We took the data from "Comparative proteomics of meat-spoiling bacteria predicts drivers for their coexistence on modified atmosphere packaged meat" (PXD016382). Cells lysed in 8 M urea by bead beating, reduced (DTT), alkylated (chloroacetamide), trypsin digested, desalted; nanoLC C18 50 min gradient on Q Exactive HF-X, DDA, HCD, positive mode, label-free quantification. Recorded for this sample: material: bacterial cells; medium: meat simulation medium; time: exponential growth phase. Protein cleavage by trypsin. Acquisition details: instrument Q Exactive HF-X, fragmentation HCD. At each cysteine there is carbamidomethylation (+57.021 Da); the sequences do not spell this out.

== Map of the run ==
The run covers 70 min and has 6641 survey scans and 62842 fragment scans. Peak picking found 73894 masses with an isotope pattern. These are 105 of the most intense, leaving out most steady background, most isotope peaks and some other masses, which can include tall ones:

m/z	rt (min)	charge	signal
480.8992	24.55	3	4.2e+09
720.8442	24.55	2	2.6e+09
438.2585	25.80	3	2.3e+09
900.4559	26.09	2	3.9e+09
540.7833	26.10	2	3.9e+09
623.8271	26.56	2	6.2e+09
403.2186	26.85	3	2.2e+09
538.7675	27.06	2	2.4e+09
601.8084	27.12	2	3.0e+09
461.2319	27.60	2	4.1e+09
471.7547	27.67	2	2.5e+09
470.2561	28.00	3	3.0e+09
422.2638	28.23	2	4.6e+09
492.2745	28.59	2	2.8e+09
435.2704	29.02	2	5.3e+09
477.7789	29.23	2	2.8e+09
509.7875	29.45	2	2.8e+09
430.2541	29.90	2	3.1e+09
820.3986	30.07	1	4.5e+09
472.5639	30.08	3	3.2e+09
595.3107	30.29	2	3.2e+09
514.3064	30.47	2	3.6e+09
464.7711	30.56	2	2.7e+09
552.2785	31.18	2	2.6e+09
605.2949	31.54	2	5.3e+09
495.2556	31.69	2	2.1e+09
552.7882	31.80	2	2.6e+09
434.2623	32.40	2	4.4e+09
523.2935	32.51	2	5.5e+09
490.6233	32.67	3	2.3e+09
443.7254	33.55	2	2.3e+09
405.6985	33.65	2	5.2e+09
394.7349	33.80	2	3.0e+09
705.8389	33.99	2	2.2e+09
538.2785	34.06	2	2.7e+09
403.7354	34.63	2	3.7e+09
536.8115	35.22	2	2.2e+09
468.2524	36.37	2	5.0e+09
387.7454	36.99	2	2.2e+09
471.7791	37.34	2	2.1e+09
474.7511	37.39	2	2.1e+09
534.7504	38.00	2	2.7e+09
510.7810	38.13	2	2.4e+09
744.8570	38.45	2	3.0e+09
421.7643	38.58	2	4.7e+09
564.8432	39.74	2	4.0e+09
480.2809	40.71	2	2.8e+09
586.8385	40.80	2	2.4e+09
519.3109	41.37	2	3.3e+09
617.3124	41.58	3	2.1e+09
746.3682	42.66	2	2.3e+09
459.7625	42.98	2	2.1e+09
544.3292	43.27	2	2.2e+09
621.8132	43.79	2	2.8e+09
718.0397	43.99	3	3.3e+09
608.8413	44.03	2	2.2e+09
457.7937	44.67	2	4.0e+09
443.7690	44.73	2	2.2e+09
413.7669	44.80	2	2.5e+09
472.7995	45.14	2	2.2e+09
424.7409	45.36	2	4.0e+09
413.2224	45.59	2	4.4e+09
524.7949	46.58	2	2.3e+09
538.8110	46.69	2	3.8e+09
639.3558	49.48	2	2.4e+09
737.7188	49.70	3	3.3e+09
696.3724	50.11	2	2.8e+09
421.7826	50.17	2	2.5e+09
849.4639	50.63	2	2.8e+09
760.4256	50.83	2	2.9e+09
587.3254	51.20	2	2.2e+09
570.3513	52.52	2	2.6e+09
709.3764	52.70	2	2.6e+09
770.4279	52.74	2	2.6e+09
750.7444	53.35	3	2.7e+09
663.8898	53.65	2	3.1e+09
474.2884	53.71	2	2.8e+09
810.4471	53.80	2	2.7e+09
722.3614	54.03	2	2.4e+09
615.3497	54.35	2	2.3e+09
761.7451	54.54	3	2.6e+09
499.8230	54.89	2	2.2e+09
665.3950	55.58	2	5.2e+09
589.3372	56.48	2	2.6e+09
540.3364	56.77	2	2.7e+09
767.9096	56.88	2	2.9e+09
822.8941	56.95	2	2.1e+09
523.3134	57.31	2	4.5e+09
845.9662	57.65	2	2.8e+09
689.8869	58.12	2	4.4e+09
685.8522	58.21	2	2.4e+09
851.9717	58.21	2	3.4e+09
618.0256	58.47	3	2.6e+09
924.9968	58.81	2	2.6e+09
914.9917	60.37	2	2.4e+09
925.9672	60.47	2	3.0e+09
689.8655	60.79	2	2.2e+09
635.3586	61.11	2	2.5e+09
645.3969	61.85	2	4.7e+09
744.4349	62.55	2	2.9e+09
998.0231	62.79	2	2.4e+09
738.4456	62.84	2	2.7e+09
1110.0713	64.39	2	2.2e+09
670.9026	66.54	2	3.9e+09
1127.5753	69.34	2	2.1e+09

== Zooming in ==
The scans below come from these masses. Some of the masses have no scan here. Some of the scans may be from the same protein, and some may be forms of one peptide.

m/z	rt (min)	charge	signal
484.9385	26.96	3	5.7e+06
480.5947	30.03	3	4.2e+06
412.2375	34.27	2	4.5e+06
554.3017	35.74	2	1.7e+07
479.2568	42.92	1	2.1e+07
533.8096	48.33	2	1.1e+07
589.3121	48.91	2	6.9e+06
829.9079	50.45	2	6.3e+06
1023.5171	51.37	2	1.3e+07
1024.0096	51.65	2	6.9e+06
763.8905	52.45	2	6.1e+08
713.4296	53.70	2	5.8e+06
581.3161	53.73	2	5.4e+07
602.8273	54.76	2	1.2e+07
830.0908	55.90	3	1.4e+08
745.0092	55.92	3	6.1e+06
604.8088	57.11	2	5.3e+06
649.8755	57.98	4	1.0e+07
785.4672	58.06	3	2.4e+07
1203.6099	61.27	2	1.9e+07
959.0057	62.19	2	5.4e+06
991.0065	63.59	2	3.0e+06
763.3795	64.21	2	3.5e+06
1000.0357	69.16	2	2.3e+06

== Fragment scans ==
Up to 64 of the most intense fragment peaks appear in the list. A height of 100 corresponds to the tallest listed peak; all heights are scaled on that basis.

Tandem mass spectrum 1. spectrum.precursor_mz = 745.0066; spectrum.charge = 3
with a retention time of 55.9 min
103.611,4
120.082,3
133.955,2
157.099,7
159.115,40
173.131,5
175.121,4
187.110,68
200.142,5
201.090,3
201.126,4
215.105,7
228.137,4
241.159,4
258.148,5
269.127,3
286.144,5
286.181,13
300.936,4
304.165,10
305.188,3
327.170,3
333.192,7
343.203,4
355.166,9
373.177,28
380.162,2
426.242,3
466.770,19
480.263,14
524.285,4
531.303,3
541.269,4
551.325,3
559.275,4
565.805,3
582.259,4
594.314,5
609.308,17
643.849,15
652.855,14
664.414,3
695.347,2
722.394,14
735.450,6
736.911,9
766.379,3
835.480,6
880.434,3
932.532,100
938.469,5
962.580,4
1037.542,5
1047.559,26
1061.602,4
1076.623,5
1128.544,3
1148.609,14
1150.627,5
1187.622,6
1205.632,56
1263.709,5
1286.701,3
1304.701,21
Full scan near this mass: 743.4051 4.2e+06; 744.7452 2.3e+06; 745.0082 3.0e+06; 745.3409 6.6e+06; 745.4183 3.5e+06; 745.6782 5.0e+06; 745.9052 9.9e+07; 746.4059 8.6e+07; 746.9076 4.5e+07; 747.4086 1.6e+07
Explained peaks:
y1	175.121
y2	304.165
y4	582.259
y5	695.347
y6	766.379
y7	880.434
y9	1128.544
imm. F	120.082
Sequences that fit:
- EGTQEEFFHTFNALYDER - 0.90
Probably co-isolated: DVAENGGIALFVGTK/2 at m/z 745.91, with b2 215.105, b3 286.144, y3 305.188, y5 551.325, y6 664.414, y7 735.450, y10 962.580, y11 1076.623

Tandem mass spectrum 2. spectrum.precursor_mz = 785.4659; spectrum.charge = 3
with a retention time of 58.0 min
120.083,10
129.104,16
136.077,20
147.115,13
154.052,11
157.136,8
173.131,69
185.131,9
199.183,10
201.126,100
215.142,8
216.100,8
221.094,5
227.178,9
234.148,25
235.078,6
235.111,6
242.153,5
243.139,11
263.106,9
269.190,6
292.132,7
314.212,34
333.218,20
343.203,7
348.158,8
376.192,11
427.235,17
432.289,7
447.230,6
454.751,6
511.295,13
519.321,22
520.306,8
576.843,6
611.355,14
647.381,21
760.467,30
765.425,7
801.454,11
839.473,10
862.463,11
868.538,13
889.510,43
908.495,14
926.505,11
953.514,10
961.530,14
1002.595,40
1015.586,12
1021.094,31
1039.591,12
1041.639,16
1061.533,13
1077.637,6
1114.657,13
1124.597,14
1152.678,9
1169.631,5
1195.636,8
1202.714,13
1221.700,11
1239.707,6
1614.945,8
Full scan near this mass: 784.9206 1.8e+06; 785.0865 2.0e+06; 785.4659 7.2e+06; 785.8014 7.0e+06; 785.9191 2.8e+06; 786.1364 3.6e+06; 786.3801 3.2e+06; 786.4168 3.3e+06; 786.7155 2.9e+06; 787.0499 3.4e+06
Explained peaks:
y1	147.115
y2	234.148
y3	333.218
y4	432.289
y5	519.321
y6	647.381
y7	760.467
y8	889.510
y9	1002.595
y11	1202.714
y15	1614.945
y19(2+)	1021.094
y20(2+)	1077.637
b2	201.126
b3	314.212
b10	1039.591
b11	1152.678
b11(2+)	576.843
b12	1239.707
y1-H2O	129.104
b10-H2O(2+)	511.295
b12-H2O	1221.700
b12-H2O(2+)	611.355
a2	173.131
internal-IL-CO	199.183
internal-TL	215.142
internal-QS	216.100
internal-IL	227.178
internal-IQ	242.153
internal-LE	243.139
internal-PSNK	427.235
Sequences that fit:
- SILPSNKPTTLSILEIQSVVSK - 0.99

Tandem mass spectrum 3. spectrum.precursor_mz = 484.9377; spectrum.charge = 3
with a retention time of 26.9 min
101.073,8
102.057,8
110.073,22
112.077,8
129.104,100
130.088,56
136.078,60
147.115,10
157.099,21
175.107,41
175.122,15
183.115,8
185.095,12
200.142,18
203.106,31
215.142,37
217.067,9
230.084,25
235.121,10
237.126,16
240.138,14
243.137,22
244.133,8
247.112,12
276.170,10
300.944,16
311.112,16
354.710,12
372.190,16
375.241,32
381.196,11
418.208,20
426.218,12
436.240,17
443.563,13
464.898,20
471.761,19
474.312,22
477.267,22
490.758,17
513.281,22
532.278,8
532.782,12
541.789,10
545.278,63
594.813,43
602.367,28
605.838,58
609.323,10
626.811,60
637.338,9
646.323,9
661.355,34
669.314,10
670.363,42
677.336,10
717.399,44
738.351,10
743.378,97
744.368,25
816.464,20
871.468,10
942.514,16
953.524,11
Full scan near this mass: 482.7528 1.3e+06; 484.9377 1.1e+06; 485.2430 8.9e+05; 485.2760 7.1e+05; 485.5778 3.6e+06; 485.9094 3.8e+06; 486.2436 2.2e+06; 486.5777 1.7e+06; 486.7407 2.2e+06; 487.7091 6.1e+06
Explained peaks:
y1	175.122
y2	276.170
y3	375.241
y4	474.312
y5	602.367
y6	717.399
y7	816.464
y8	953.524
y8(2+)	477.267
y9(2+)	541.789
y10(2+)	605.838
y11(2+)	670.363
b2	243.137
b5	637.338
b7(2+)	426.218
y9-H2O(2+)	532.782
y11-H2O(2+)	661.355
a2	215.142
imm. Q	101.073
imm. E	102.057
imm. H	110.073
Sequences that fit:
- IEKEHVDQVVTR - 0.99
Probably co-isolated: TTYM[+15.9949]AKPNEVER/3 at m/z 485.57, with b2 203.106, y4 532.278, y5 646.323, y6 743.378, y7 871.468, y8 942.514

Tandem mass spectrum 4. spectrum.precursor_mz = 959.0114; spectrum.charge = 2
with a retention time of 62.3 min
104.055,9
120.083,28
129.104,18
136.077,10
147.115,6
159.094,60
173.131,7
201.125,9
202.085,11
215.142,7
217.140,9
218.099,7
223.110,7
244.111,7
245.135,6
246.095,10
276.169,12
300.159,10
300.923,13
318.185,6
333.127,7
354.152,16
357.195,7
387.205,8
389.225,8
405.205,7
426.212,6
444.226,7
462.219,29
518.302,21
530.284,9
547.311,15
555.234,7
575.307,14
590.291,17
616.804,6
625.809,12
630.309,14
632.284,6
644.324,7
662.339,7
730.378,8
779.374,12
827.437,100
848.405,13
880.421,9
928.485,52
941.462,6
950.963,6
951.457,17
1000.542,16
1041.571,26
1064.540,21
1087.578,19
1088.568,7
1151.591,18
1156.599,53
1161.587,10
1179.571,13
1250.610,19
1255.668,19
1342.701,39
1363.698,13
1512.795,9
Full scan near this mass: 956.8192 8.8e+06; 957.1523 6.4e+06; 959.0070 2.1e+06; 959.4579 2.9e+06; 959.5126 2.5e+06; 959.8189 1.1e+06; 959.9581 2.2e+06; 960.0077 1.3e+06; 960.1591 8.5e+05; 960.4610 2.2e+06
Explained peaks:
y2	276.169
y4	518.302
y6	730.378
y7	827.437
y8	928.485
y9	1041.571
y10	1156.599
y11	1255.668
y12	1342.701
b4	462.219
b5	575.307
b6	662.339
b14	1512.795
y3-H2O	387.205
b6-H2O	644.324
a5	547.311
internal-LS-CO	173.131
internal-LS	201.125
internal-IT	215.142
internal-WG	244.111
internal-WGL	357.195
internal-WGLS	444.226
imm. F	120.083
imm. W	159.094
Sequences that fit:
- FAWGLSVDITPPDLETR - 0.90
Probably co-isolated: KTSETTMTAIDALSNMGF/2 at m/z 959.46, with y2 223.110, y3 354.152, y5 555.234, b7 779.374, b8 880.421, b9 951.457, b10 1064.540, b11 1179.571, b12 1250.610, b13 1363.698

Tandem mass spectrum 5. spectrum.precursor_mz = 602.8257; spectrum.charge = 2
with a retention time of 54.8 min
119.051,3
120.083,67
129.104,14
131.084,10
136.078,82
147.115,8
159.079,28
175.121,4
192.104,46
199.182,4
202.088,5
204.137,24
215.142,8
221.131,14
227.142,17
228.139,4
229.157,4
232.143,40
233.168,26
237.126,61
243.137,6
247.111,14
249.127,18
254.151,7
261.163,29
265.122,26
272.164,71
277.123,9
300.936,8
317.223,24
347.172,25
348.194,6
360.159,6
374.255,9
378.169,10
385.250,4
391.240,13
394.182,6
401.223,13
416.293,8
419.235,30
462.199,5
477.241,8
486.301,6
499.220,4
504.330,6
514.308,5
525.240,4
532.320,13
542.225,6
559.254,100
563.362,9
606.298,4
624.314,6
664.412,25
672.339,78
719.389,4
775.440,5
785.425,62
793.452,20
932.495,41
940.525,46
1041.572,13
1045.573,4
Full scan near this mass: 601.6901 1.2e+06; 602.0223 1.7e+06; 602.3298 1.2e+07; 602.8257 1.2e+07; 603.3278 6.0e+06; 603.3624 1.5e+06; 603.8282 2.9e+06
Explained peaks:
y1	147.115
y2	204.137
y3	317.223
y4	416.293
y5	563.362
y6	664.412
y7	793.452
y8	940.525
y9	1041.572
b2	265.122
y1-H2O	129.104
y7-H2O	775.440
b2-H2O	247.111
b3-H2O	394.182
a2	237.126
internal-TFV	348.194
internal-TFE-H2O	360.159
internal-TFE	378.169
internal-ETFV	477.241
internal-FETF	525.240
imm. F	120.083
imm. Y	136.078
Sequences that fit:
- YTFETFVIGK - 0.99

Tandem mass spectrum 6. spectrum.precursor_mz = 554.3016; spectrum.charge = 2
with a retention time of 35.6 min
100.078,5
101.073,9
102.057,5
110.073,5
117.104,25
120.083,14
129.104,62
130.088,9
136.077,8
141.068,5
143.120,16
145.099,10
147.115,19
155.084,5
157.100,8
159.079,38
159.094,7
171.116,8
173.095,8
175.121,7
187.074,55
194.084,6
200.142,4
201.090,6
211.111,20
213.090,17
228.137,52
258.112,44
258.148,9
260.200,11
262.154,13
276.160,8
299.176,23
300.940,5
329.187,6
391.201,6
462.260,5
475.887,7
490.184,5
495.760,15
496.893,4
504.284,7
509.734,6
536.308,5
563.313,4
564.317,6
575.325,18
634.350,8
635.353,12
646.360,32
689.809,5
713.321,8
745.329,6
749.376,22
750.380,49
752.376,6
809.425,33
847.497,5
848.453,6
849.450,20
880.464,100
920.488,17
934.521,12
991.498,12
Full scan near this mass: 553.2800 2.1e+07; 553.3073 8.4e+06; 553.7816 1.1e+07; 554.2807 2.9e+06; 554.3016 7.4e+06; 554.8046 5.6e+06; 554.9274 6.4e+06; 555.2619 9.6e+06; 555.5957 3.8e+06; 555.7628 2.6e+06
Explained peaks:
y1	175.121
y2	262.154
y3	391.201
y4	504.284
y5	575.325
y6	646.360
y7	809.425
y8	880.464
b2	228.137
b3	299.176
y9-NH3	991.498
y9-H2O(2+)	495.760
b2-NH3	211.111
a2	200.142
imm. Q	101.073
imm. E	102.057
imm. Y	136.077
Sequences that fit:
- VQAYAAIESR - 0.99

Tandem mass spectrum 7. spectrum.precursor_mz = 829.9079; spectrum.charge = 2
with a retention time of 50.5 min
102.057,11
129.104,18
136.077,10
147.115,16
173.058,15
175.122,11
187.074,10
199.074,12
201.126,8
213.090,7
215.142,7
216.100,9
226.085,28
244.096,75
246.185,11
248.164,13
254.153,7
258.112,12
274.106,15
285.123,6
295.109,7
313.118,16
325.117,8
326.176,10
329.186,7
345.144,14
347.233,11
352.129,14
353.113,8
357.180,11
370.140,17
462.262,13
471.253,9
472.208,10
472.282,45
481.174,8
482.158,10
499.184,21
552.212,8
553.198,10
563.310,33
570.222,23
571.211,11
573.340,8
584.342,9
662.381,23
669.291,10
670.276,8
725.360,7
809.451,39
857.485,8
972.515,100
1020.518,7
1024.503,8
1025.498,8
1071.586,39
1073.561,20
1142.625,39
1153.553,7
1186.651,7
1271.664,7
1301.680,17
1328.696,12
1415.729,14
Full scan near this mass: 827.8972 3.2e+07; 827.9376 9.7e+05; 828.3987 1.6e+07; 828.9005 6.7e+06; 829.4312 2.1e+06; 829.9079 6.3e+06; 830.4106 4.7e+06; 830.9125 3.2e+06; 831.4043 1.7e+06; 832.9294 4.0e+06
Explained peaks: no ion series assigned
Sequences that fit: unidentified

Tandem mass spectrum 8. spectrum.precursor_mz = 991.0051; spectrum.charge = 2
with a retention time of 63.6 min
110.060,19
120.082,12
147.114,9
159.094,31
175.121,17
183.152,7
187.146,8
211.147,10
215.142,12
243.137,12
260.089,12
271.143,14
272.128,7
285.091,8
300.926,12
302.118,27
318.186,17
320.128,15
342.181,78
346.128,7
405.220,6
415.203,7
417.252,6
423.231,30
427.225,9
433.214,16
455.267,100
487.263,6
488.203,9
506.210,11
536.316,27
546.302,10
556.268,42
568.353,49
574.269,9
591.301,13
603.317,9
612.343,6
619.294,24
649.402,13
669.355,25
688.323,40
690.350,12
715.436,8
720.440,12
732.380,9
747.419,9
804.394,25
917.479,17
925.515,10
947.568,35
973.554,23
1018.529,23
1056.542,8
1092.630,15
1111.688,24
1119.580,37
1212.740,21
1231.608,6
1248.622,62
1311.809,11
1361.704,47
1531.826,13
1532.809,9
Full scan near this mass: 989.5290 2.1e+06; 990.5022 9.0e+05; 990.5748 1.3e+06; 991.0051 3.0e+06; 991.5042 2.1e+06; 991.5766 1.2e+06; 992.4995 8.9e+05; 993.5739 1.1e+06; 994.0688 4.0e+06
Explained peaks:
y1	175.121
y3	417.252
y5	603.317
y6	690.350
y7	804.394
y8	917.479
y9	1018.529
y10	1119.580
y11	1248.622
y12	1361.704
y14	1531.826
b2	302.118
b4	506.210
b5	619.294
b6	732.380
b4-H2O	488.203
a5	591.301
internal-FGL	318.186
internal-DFG	320.128
internal-DFGL	433.214
imm. F	120.082
imm. W	159.094
Sequences that fit:
- WDFGLIETTLNSGELER at M+1 - 0.99

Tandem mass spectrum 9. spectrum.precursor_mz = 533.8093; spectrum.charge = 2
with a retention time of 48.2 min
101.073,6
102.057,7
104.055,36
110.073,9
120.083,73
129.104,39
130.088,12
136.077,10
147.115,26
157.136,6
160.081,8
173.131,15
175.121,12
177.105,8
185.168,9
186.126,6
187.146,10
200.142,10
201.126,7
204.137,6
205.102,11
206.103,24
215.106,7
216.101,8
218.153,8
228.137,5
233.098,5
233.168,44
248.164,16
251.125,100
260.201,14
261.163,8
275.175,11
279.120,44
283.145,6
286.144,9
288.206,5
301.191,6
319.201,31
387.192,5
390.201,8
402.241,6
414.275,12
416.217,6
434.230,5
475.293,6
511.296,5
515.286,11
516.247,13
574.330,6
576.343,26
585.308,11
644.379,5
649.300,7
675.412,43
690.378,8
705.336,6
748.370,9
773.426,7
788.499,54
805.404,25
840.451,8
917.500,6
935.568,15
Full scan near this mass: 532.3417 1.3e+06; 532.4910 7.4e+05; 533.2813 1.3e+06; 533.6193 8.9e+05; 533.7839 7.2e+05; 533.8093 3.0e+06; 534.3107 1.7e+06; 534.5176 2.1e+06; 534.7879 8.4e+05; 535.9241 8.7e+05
Explained peaks:
y1	147.115
y2	260.201
y4	475.293
y5	576.343
y6	675.412
y7	788.499
y8	935.568
b2	279.120
y1-H2O	129.104
y1-NH3	130.088
a2	251.125
internal-VT-CO	173.131
internal-VT	201.126
internal-TN	216.101
internal-FI-CO	233.168
internal-FI	261.163
internal-VTNT	416.217
imm. M	104.055
imm. F	120.083
Sequences that fit:
- MFIVTNTIK - 0.99

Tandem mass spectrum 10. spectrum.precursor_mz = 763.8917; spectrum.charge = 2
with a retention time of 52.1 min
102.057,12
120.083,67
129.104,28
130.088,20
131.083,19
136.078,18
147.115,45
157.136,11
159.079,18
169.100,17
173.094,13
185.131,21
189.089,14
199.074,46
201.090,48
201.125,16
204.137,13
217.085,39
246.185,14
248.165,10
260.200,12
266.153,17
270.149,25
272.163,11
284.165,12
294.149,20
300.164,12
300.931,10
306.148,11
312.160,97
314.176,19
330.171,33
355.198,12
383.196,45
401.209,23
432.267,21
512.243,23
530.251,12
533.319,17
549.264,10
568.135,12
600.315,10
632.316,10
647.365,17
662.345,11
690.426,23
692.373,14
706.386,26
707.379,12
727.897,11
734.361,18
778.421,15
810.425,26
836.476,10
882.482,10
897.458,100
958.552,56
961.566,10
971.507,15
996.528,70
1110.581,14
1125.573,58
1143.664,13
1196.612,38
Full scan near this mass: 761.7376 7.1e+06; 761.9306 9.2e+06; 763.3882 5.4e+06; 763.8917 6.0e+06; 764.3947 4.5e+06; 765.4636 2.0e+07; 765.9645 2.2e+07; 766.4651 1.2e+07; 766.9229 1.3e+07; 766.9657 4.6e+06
Explained peaks:
y1	147.115
y2	246.185
y3	432.267
y4	533.319
y5	647.365
y6	810.425
y7	897.458
y8	996.528
y9	1125.573
y10	1196.612
b2	217.085
b3	330.171
b4	401.209
b5	530.251
y1-H2O	129.104
y1-NH3	130.088
b2-H2O	199.074
b3-H2O	312.160
b4-H2O	383.196
b5-H2O	512.243
a1	102.057
a2	189.089
internal-LA-CO	157.136
internal-AE-CO	173.094
internal-LA	185.131
internal-AE	201.090
internal-SL	201.125
internal-SLA	272.163
internal-LAE	314.176
imm. Y	136.078
Sequences that fit:
- ESLAEVSYNTWVK at M+1 - 0.99

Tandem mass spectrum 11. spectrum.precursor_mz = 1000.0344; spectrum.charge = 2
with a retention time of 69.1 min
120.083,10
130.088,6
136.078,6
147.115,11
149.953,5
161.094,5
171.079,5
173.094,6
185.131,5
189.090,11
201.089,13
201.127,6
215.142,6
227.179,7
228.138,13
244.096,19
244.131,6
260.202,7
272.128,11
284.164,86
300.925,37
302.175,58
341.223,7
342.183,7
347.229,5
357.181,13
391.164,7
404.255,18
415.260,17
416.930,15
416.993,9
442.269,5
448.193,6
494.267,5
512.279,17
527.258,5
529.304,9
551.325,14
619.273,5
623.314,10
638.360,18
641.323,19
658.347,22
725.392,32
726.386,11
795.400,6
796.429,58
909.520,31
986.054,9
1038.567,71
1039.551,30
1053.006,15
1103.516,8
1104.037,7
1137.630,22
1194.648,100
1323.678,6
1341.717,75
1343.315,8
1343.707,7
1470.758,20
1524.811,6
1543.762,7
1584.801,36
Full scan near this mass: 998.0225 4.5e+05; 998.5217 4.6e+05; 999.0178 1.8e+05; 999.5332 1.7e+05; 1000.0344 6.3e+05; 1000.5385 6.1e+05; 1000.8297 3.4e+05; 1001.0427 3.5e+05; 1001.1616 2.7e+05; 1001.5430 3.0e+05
Explained peaks:
y1	147.115
y2	260.202
y3	347.229
y4	404.255
y5	551.325
y6	638.360
y7	725.392
y8	796.429
y9	909.520
y10	1038.567
y11	1137.630
y12	1194.648
y13	1341.717
y14	1470.758
y15	1584.801
b2	189.090
b3	302.175
b4	415.260
b5	529.304
b6	658.347
y1-NH3	130.088
b2-H2O	171.079
b3-H2O	284.164
b5-NH3	512.279
b6-NH3	641.323
b13-H2O	1343.707
a2	161.094
internal-IA	185.131
internal-SL	201.127
internal-TL	215.142
internal-LL	227.179
internal-LN	228.138
internal-NE	244.096
internal-LLN	341.223
internal-LNE	357.181
internal-NEF	391.164
internal-TLLN	442.269
imm. F	120.083
Sequences that fit:
- STLLNEFGVEIASSFGSLK - 0.99

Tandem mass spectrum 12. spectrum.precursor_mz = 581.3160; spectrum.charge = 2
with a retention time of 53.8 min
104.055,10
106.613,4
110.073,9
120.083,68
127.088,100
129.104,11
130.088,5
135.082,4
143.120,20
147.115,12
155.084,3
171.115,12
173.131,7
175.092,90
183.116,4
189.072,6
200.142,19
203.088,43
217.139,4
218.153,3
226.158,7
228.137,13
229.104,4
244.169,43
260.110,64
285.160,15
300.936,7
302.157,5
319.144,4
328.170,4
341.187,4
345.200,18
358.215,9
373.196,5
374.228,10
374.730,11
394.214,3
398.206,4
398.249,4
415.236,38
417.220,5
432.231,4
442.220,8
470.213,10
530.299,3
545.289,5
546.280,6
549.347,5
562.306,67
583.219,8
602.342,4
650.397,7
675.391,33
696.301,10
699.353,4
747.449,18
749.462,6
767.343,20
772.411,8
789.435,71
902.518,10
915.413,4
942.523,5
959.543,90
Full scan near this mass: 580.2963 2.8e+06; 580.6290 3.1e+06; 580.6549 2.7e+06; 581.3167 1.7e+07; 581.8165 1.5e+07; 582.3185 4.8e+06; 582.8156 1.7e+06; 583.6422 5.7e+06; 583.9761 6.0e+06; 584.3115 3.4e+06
Explained peaks:
y1	147.115
y2	244.169
y3	358.215
y4	415.236
y5	562.306
y6	675.391
y7	789.435
y8	902.518
y9	959.543
b2	203.088
b3	260.110
b4	373.196
y1-H2O	129.104
y1-NH3	130.088
y2-H2O	226.158
y3-NH3	341.187
y4-NH3	398.206
y7-NH3	772.411
y9-NH3	942.523
b5-NH3	470.213
a2	175.092
a4	345.200
internal-GL-CO	143.120
internal-GL	171.115
internal-MG	189.072
internal-LN-CO	200.142
internal-LN	228.137
internal-GLN	285.160
internal-MGL	302.157
internal-FGN	319.144
internal-NLFG	432.231
imm. M	104.055
imm. F	120.083
Sequences that fit:
- AMGLNLFGNPK - 0.99

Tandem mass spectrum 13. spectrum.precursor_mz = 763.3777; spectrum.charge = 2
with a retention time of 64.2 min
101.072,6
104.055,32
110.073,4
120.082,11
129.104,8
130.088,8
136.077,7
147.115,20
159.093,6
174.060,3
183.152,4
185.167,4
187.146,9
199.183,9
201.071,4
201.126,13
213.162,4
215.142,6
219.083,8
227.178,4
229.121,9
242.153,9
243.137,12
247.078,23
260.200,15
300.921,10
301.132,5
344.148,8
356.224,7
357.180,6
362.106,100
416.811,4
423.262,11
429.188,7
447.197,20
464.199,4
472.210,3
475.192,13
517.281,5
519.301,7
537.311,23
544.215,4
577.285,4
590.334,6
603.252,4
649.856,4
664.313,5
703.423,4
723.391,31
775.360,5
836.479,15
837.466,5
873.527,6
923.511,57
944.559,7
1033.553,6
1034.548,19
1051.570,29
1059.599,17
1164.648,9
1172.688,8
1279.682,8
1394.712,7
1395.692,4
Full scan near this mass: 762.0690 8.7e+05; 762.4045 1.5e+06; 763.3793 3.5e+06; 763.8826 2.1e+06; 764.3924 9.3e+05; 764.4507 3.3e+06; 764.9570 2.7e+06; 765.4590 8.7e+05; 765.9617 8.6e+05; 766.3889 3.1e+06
Explained peaks:
y1	147.115
y2	260.200
y3	423.262
y4	537.311
y5	723.391
y6	836.479
y7	923.511
y8	1051.570
y9	1164.648
y10	1279.682
y11	1394.712
b2	247.078
b3	362.106
b4	475.192
b5	603.252
y1-H2O	129.104
y1-NH3	130.088
y4-H2O	519.301
y8-H2O	1033.553
y8-NH3	1034.548
y8-H2O(2+)	517.281
a2	219.083
a4	447.197
internal-SL	201.126
internal-DL	229.121
internal-LQ	242.153
internal-WN	301.132
internal-DDL	344.148
internal-DLQ	357.180
internal-WNY	464.199
internal-DDLQ	472.210
internal-LWNY	577.285
imm. Q	101.072
imm. M	104.055
imm. Y	136.077
imm. W	159.093
Sequences that fit:
- MDDLQSLWNYLK - 0.90

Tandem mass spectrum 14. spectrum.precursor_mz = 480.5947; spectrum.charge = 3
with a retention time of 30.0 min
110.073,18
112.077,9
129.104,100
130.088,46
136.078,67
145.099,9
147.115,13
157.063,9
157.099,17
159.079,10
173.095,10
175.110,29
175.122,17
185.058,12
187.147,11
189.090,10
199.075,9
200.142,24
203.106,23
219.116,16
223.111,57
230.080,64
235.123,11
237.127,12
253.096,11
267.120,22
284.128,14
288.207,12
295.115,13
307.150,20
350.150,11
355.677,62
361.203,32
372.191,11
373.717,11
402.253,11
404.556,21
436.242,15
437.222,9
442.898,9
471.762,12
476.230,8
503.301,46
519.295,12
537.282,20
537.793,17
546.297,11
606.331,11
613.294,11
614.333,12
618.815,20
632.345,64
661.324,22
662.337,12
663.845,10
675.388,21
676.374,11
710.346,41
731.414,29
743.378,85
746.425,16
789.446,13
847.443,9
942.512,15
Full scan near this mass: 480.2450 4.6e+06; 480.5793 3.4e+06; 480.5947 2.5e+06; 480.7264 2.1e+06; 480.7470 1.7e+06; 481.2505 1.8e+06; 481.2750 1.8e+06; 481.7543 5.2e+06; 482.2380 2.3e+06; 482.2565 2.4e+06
Explained peaks:
y1	175.122
y2	288.207
y4	546.297
y5	661.324
y10(2+)	606.331
y10(3+)	404.556
y11(2+)	663.845
y11(3+)	442.898
b4	437.222
b4(2+)	219.116
imm. H	110.073
Sequences that fit:
- IDHALTKDEELR - 0.90

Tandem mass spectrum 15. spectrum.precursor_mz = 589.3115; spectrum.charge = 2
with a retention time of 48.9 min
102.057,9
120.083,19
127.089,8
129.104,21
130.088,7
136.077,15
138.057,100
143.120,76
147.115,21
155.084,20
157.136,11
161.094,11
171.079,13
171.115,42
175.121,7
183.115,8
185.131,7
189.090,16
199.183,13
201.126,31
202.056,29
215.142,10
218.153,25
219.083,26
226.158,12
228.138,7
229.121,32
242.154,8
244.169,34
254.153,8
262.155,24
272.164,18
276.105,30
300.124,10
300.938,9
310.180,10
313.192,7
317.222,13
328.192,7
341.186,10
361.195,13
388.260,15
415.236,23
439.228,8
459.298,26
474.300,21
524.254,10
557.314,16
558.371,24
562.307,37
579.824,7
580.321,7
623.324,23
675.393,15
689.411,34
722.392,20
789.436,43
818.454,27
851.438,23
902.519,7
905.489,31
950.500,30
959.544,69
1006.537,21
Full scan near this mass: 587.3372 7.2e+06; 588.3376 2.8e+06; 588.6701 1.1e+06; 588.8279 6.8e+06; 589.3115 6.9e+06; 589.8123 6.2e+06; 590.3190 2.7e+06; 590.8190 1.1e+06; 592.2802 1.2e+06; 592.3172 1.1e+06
Relative to scan 12, the neutral mass is about 15.99 Da heavier. The peaks in common include scan 12's y1, y2, y4, y5, y6, y7, y8 and y9. Shifted by that mass: that scan's b2 to 219.083, b3 to 276.105.
Explained peaks:
y1	147.115
y2	244.169
y4	415.236
y5	562.307
y6	675.393
y7	789.436
y8	902.519
y9	959.544
b2	219.083
b3	276.105
y1-H2O	129.104
y1-NH3	130.088
y2-H2O	226.158
y3-NH3	341.186
b2-CH4SO	155.084
p-CH4SO(2+)	557.314
imm. F	120.083
Sequences that fit:
- AM[+15.9949]GLNLFGNPK - 0.99
Probably co-isolated: GLTSEMVAAVAK/2 at m/z 588.83, with b2 171.115, y2 218.153, b3 272.164, y3 317.222, y4 388.260, y5 459.298, y6 558.371, y7 689.411, y8 818.454, y9 905.489, y10 1006.537

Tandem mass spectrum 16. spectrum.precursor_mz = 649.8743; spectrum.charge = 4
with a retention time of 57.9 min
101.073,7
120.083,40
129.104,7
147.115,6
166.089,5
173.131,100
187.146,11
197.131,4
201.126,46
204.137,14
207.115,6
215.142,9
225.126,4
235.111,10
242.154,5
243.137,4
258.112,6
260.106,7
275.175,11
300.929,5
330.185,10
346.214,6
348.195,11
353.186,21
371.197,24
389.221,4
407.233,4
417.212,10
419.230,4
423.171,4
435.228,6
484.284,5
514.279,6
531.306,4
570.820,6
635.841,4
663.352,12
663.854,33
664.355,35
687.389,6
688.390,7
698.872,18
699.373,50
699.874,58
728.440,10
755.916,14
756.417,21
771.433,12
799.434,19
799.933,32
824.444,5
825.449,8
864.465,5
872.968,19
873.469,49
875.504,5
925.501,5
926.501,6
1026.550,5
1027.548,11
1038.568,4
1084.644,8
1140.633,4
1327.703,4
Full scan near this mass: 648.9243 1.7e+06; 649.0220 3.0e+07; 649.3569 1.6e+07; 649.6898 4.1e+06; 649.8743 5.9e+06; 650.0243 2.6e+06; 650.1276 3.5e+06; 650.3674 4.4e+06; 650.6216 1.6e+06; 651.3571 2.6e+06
Explained peaks: no ion series assigned
Sequences that fit: no confident match

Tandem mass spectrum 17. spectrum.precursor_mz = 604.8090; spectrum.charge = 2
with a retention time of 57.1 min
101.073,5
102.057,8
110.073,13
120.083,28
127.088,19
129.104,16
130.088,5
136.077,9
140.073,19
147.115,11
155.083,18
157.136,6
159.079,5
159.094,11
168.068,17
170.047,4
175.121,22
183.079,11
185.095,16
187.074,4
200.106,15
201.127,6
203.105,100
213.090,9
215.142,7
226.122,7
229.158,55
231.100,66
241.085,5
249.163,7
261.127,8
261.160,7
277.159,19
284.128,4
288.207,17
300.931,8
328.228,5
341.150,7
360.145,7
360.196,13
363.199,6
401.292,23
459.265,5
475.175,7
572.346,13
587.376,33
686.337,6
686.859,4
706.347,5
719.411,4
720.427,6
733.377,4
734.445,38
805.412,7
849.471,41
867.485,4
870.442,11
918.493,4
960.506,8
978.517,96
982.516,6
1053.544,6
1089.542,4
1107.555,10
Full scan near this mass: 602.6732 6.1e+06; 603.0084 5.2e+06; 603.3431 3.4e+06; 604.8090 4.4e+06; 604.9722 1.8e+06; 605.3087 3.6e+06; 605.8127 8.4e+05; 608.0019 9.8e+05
Explained peaks:
y1	175.121
y2	288.207
y3	401.292
y4	587.376
y5	734.445
y6	849.471
y7	978.517
y8	1107.555
b2	231.100
b3	360.145
b4	475.175
y7-H2O	960.506
y8-H2O	1089.542
b2-H2O	213.090
a2	203.105
imm. E	102.057
imm. F	120.083
imm. W	159.094
Sequences that fit:
- TEEDFWLLR - 0.99

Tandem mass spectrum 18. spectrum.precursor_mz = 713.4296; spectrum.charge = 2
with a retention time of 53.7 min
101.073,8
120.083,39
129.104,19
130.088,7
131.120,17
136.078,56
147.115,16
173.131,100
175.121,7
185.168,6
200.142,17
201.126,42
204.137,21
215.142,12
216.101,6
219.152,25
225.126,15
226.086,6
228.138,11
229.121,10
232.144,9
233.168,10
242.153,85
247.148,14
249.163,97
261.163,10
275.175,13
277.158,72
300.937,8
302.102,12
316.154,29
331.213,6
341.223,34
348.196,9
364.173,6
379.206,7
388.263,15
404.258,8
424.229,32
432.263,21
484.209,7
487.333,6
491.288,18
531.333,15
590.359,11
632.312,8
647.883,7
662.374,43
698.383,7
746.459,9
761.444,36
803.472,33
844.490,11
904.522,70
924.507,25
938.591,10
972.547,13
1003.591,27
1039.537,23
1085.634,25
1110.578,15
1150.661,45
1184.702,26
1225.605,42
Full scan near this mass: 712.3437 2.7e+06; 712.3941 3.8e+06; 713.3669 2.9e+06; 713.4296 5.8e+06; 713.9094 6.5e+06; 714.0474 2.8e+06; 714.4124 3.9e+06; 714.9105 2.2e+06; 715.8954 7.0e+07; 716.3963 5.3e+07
Explained peaks:
y1	147.115
y2	204.137
y3	275.175
y4	388.263
y5	487.333
y8	844.490
y9	972.547
y10	1085.634
y11	1184.702
b2	242.153
b3	341.223
y1-H2O	129.104
y1-NH3	130.088
y12-H2O(2+)	647.883
b2-NH3	225.126
imm. Q	101.073
Sequences that fit:
- IQVLQDELVLAGK - 0.99
Probably co-isolated: SIDADYVMVTVGR/2 at m/z 713.37, with y1 175.121, b2 201.126, y2 232.144, b3 316.154, y3 331.213, y4 432.263, y5 531.333, y6 662.374, y7 761.444, y8 924.507, y9 1039.537, y10 1110.578, y11 1225.605

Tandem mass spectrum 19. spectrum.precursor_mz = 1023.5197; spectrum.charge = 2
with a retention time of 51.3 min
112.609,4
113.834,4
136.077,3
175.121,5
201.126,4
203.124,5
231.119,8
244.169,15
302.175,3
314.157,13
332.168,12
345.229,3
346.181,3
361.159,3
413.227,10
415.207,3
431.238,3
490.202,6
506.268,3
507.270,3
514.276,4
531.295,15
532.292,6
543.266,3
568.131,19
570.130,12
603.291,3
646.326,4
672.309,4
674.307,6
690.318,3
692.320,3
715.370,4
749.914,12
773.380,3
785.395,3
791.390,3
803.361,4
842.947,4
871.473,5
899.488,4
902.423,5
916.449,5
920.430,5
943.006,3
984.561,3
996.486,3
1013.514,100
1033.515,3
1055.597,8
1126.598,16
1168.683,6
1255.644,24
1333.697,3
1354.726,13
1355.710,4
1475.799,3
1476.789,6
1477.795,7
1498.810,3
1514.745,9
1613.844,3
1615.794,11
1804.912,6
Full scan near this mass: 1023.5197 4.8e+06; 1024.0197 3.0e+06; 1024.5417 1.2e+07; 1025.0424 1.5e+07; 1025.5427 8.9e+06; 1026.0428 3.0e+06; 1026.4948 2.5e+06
Explained peaks:
y1	175.121
y3	345.229
y5	531.295
y6	646.326
y10	1013.514
y11	1126.598
y12	1255.644
y14	1514.745
y15	1615.794
b2	231.119
b3	332.168
b4	431.238
b5	532.292
b6	692.320
b7	791.390
b8	920.430
b9	1033.515
y8-NH3	785.395
y10-NH3	996.486
b3-H2O	314.157
b4-H2O	413.227
b5-H2O	514.276
b6-H2O	674.307
b7-H2O	773.380
b8-H2O	902.423
a2	203.124
internal-VT	201.126
internal-TVT	302.175
internal-VTC	361.159
internal-TCVE	490.202
Sequences that fit:
- MVTVTCVEIPNGVDGEAVR - 0.99

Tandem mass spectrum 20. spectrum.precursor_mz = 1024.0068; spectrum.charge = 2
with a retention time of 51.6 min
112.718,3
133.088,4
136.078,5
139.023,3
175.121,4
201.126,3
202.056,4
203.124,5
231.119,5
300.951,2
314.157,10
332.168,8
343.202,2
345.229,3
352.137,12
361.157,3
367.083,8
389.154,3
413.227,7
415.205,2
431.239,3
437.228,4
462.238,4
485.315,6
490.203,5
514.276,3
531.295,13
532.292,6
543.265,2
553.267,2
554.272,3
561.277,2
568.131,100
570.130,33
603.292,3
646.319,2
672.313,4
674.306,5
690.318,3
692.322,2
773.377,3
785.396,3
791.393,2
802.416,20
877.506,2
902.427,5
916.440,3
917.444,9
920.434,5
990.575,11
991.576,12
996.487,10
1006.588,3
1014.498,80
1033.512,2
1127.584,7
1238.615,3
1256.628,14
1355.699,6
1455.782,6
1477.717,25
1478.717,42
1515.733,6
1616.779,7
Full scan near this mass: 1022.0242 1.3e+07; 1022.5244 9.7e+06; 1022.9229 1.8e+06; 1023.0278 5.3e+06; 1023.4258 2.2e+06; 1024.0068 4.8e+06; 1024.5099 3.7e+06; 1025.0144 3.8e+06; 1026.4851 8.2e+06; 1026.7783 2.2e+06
Compared with scan 19, the neutral mass is about 0.97 Da heavier. The peaks in common include that scan's b6, b7, b8, b9, y1, y3, y5 and y6. Shifted by that mass: that scan's y10 to 1014.498, y11 to 1127.584, y12 to 1256.628, y14 to 1515.733, y15 to 1616.779.
Explained peaks:
y1	175.121
y3	345.229
y5	531.295
y6	646.319
y8	802.416
y9	917.444
y10	1014.498
y11	1127.584
y12	1256.628
y13	1355.699
y14	1515.733
y15	1616.779
b2	231.119
b3	332.168
b4	431.239
b5	532.292
b6	692.322
b7	791.393
b8	920.434
b9	1033.512
y8-NH3	785.396
y10-H2O	996.487
y12-H2O	1238.615
b3-H2O	314.157
b4-H2O	413.227
b5-H2O	514.276
b6-H2O	674.306
b7-H2O	773.377
b8-H2O	902.427
a2	203.124
internal-VT	201.126
internal-VTC	361.157
internal-CVE	389.154
internal-TCVE	490.203
Sequences that fit:
- MVTVTCVEIPN[+0.9840]GVDGEAVR - 0.99

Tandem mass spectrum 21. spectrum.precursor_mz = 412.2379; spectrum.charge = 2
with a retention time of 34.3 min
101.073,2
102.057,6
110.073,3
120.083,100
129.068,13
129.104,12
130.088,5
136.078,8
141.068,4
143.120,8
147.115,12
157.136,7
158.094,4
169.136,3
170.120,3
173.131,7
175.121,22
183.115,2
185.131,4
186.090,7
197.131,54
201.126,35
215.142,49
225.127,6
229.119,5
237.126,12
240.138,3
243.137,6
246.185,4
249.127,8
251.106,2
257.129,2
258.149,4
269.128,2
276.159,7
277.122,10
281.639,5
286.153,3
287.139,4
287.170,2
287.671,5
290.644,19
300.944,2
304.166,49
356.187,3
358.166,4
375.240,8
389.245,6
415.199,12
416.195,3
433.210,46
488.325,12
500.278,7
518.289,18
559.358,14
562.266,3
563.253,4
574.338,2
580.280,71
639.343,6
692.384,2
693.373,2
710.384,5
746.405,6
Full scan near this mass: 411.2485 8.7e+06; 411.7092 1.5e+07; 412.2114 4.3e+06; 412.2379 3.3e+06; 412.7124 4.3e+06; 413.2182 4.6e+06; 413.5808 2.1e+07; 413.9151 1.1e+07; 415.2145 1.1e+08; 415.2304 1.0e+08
Explained peaks:
y1	147.115
y2	276.159
y3	389.245
y5	639.343
y6	710.384
b2	185.131
y1-H2O	129.104
y1-NH3	130.088
y2-H2O	258.149
a2	157.136
imm. E	102.057
imm. Y	136.078
Sequences that fit:
- LASYLEK - 0.75
- none of these - 0.25

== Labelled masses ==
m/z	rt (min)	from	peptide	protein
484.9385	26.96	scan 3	IEKEHVDQVVTR	Antibiotic biosynthesis monooxygenase (A0AAW9JS12)
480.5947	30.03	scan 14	IDHALTKDEELR	dnaA
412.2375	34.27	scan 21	LASYLEK (uncertain)	-
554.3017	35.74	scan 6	VQAYAAIESR	dnaA
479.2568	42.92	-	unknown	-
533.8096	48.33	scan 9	MFIVTNTIK	Antibiotic biosynthesis monooxygenase (A0AAW9JS12)
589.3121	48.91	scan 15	AM[+15.9949]GLNLFGNPK	Alanine--glyoxylate aminotransferase family protein (A0AAW9JQS2)
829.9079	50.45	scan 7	unknown	-
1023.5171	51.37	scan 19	MVTVTCVEIPNGVDGEAVR	Alanine--glyoxylate aminotransferase family protein (A0AAW9JQS2)
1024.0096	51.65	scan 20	MVTVTCVEIPN[+0.9840]GVDGEAVR	Alanine--glyoxylate aminotransferase family protein (A0AAW9JQS2)
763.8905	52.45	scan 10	ESLAEVSYNTWVK at M+1	dnaA
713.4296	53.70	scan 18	IQVLQDELVLAGK	LysR family transcriptional regulator (A0AAW9JRV8)
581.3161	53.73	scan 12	AMGLNLFGNPK	Alanine--glyoxylate aminotransferase family protein (A0AAW9JQS2)
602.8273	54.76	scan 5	YTFETFVIGK	dnaA
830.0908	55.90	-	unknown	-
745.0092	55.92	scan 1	EGTQEEFFHTFNALYDER	dnaA
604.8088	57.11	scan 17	TEEDFWLLR	LysR family transcriptional regulator (A0AAW9JRV8)
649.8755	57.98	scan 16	unknown	-
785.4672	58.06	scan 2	SILPSNKPTTLSILEIQSVVSK	dnaA
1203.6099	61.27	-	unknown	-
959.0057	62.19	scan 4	FAWGLSVDITPPDLETR	dnaA
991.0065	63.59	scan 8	WDFGLIETTLNSGELER at M+1	LysR family transcriptional regulator (A0AAW9JRV8)
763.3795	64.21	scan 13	MDDLQSLWNYLK	dnaA
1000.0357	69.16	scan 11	STLLNEFGVEIASSFGSLK	Alanine--glyoxylate aminotransferase family protein (A0AAW9JQS2)

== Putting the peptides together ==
- Scans 1, 2, 4, 5, 6, 10, 13 and 14: 8 peptides of Chromosomal replication initiator protein DnaA (dnaA, A0AAW9K941). These scans cover residues 1-12, 17-29, 114-123, 222-239, 264-280, 321-330, 343-364 and 423-434 of its 446 residues.
- Scans 3 and 9: 2 peptides of Antibiotic biosynthesis monooxygenase (RAK27_12925, A0AAW9JS12). These scans cover residues 1-21 of its 116 residues.
- Scans 8, 17 and 18: 3 peptides of LysR family transcriptional regulator (RAK27_06700, A0AAW9JRV8). These scans cover residues 141-179 of its 275 residues.
- Scans 11, 12, 15, 19 and 20: 3 peptides of Alanine--glyoxylate aminotransferase family protein (RAK27_04655, A0AAW9JQS2). These scans cover residues 301-311 and 314-351 of its 404 residues.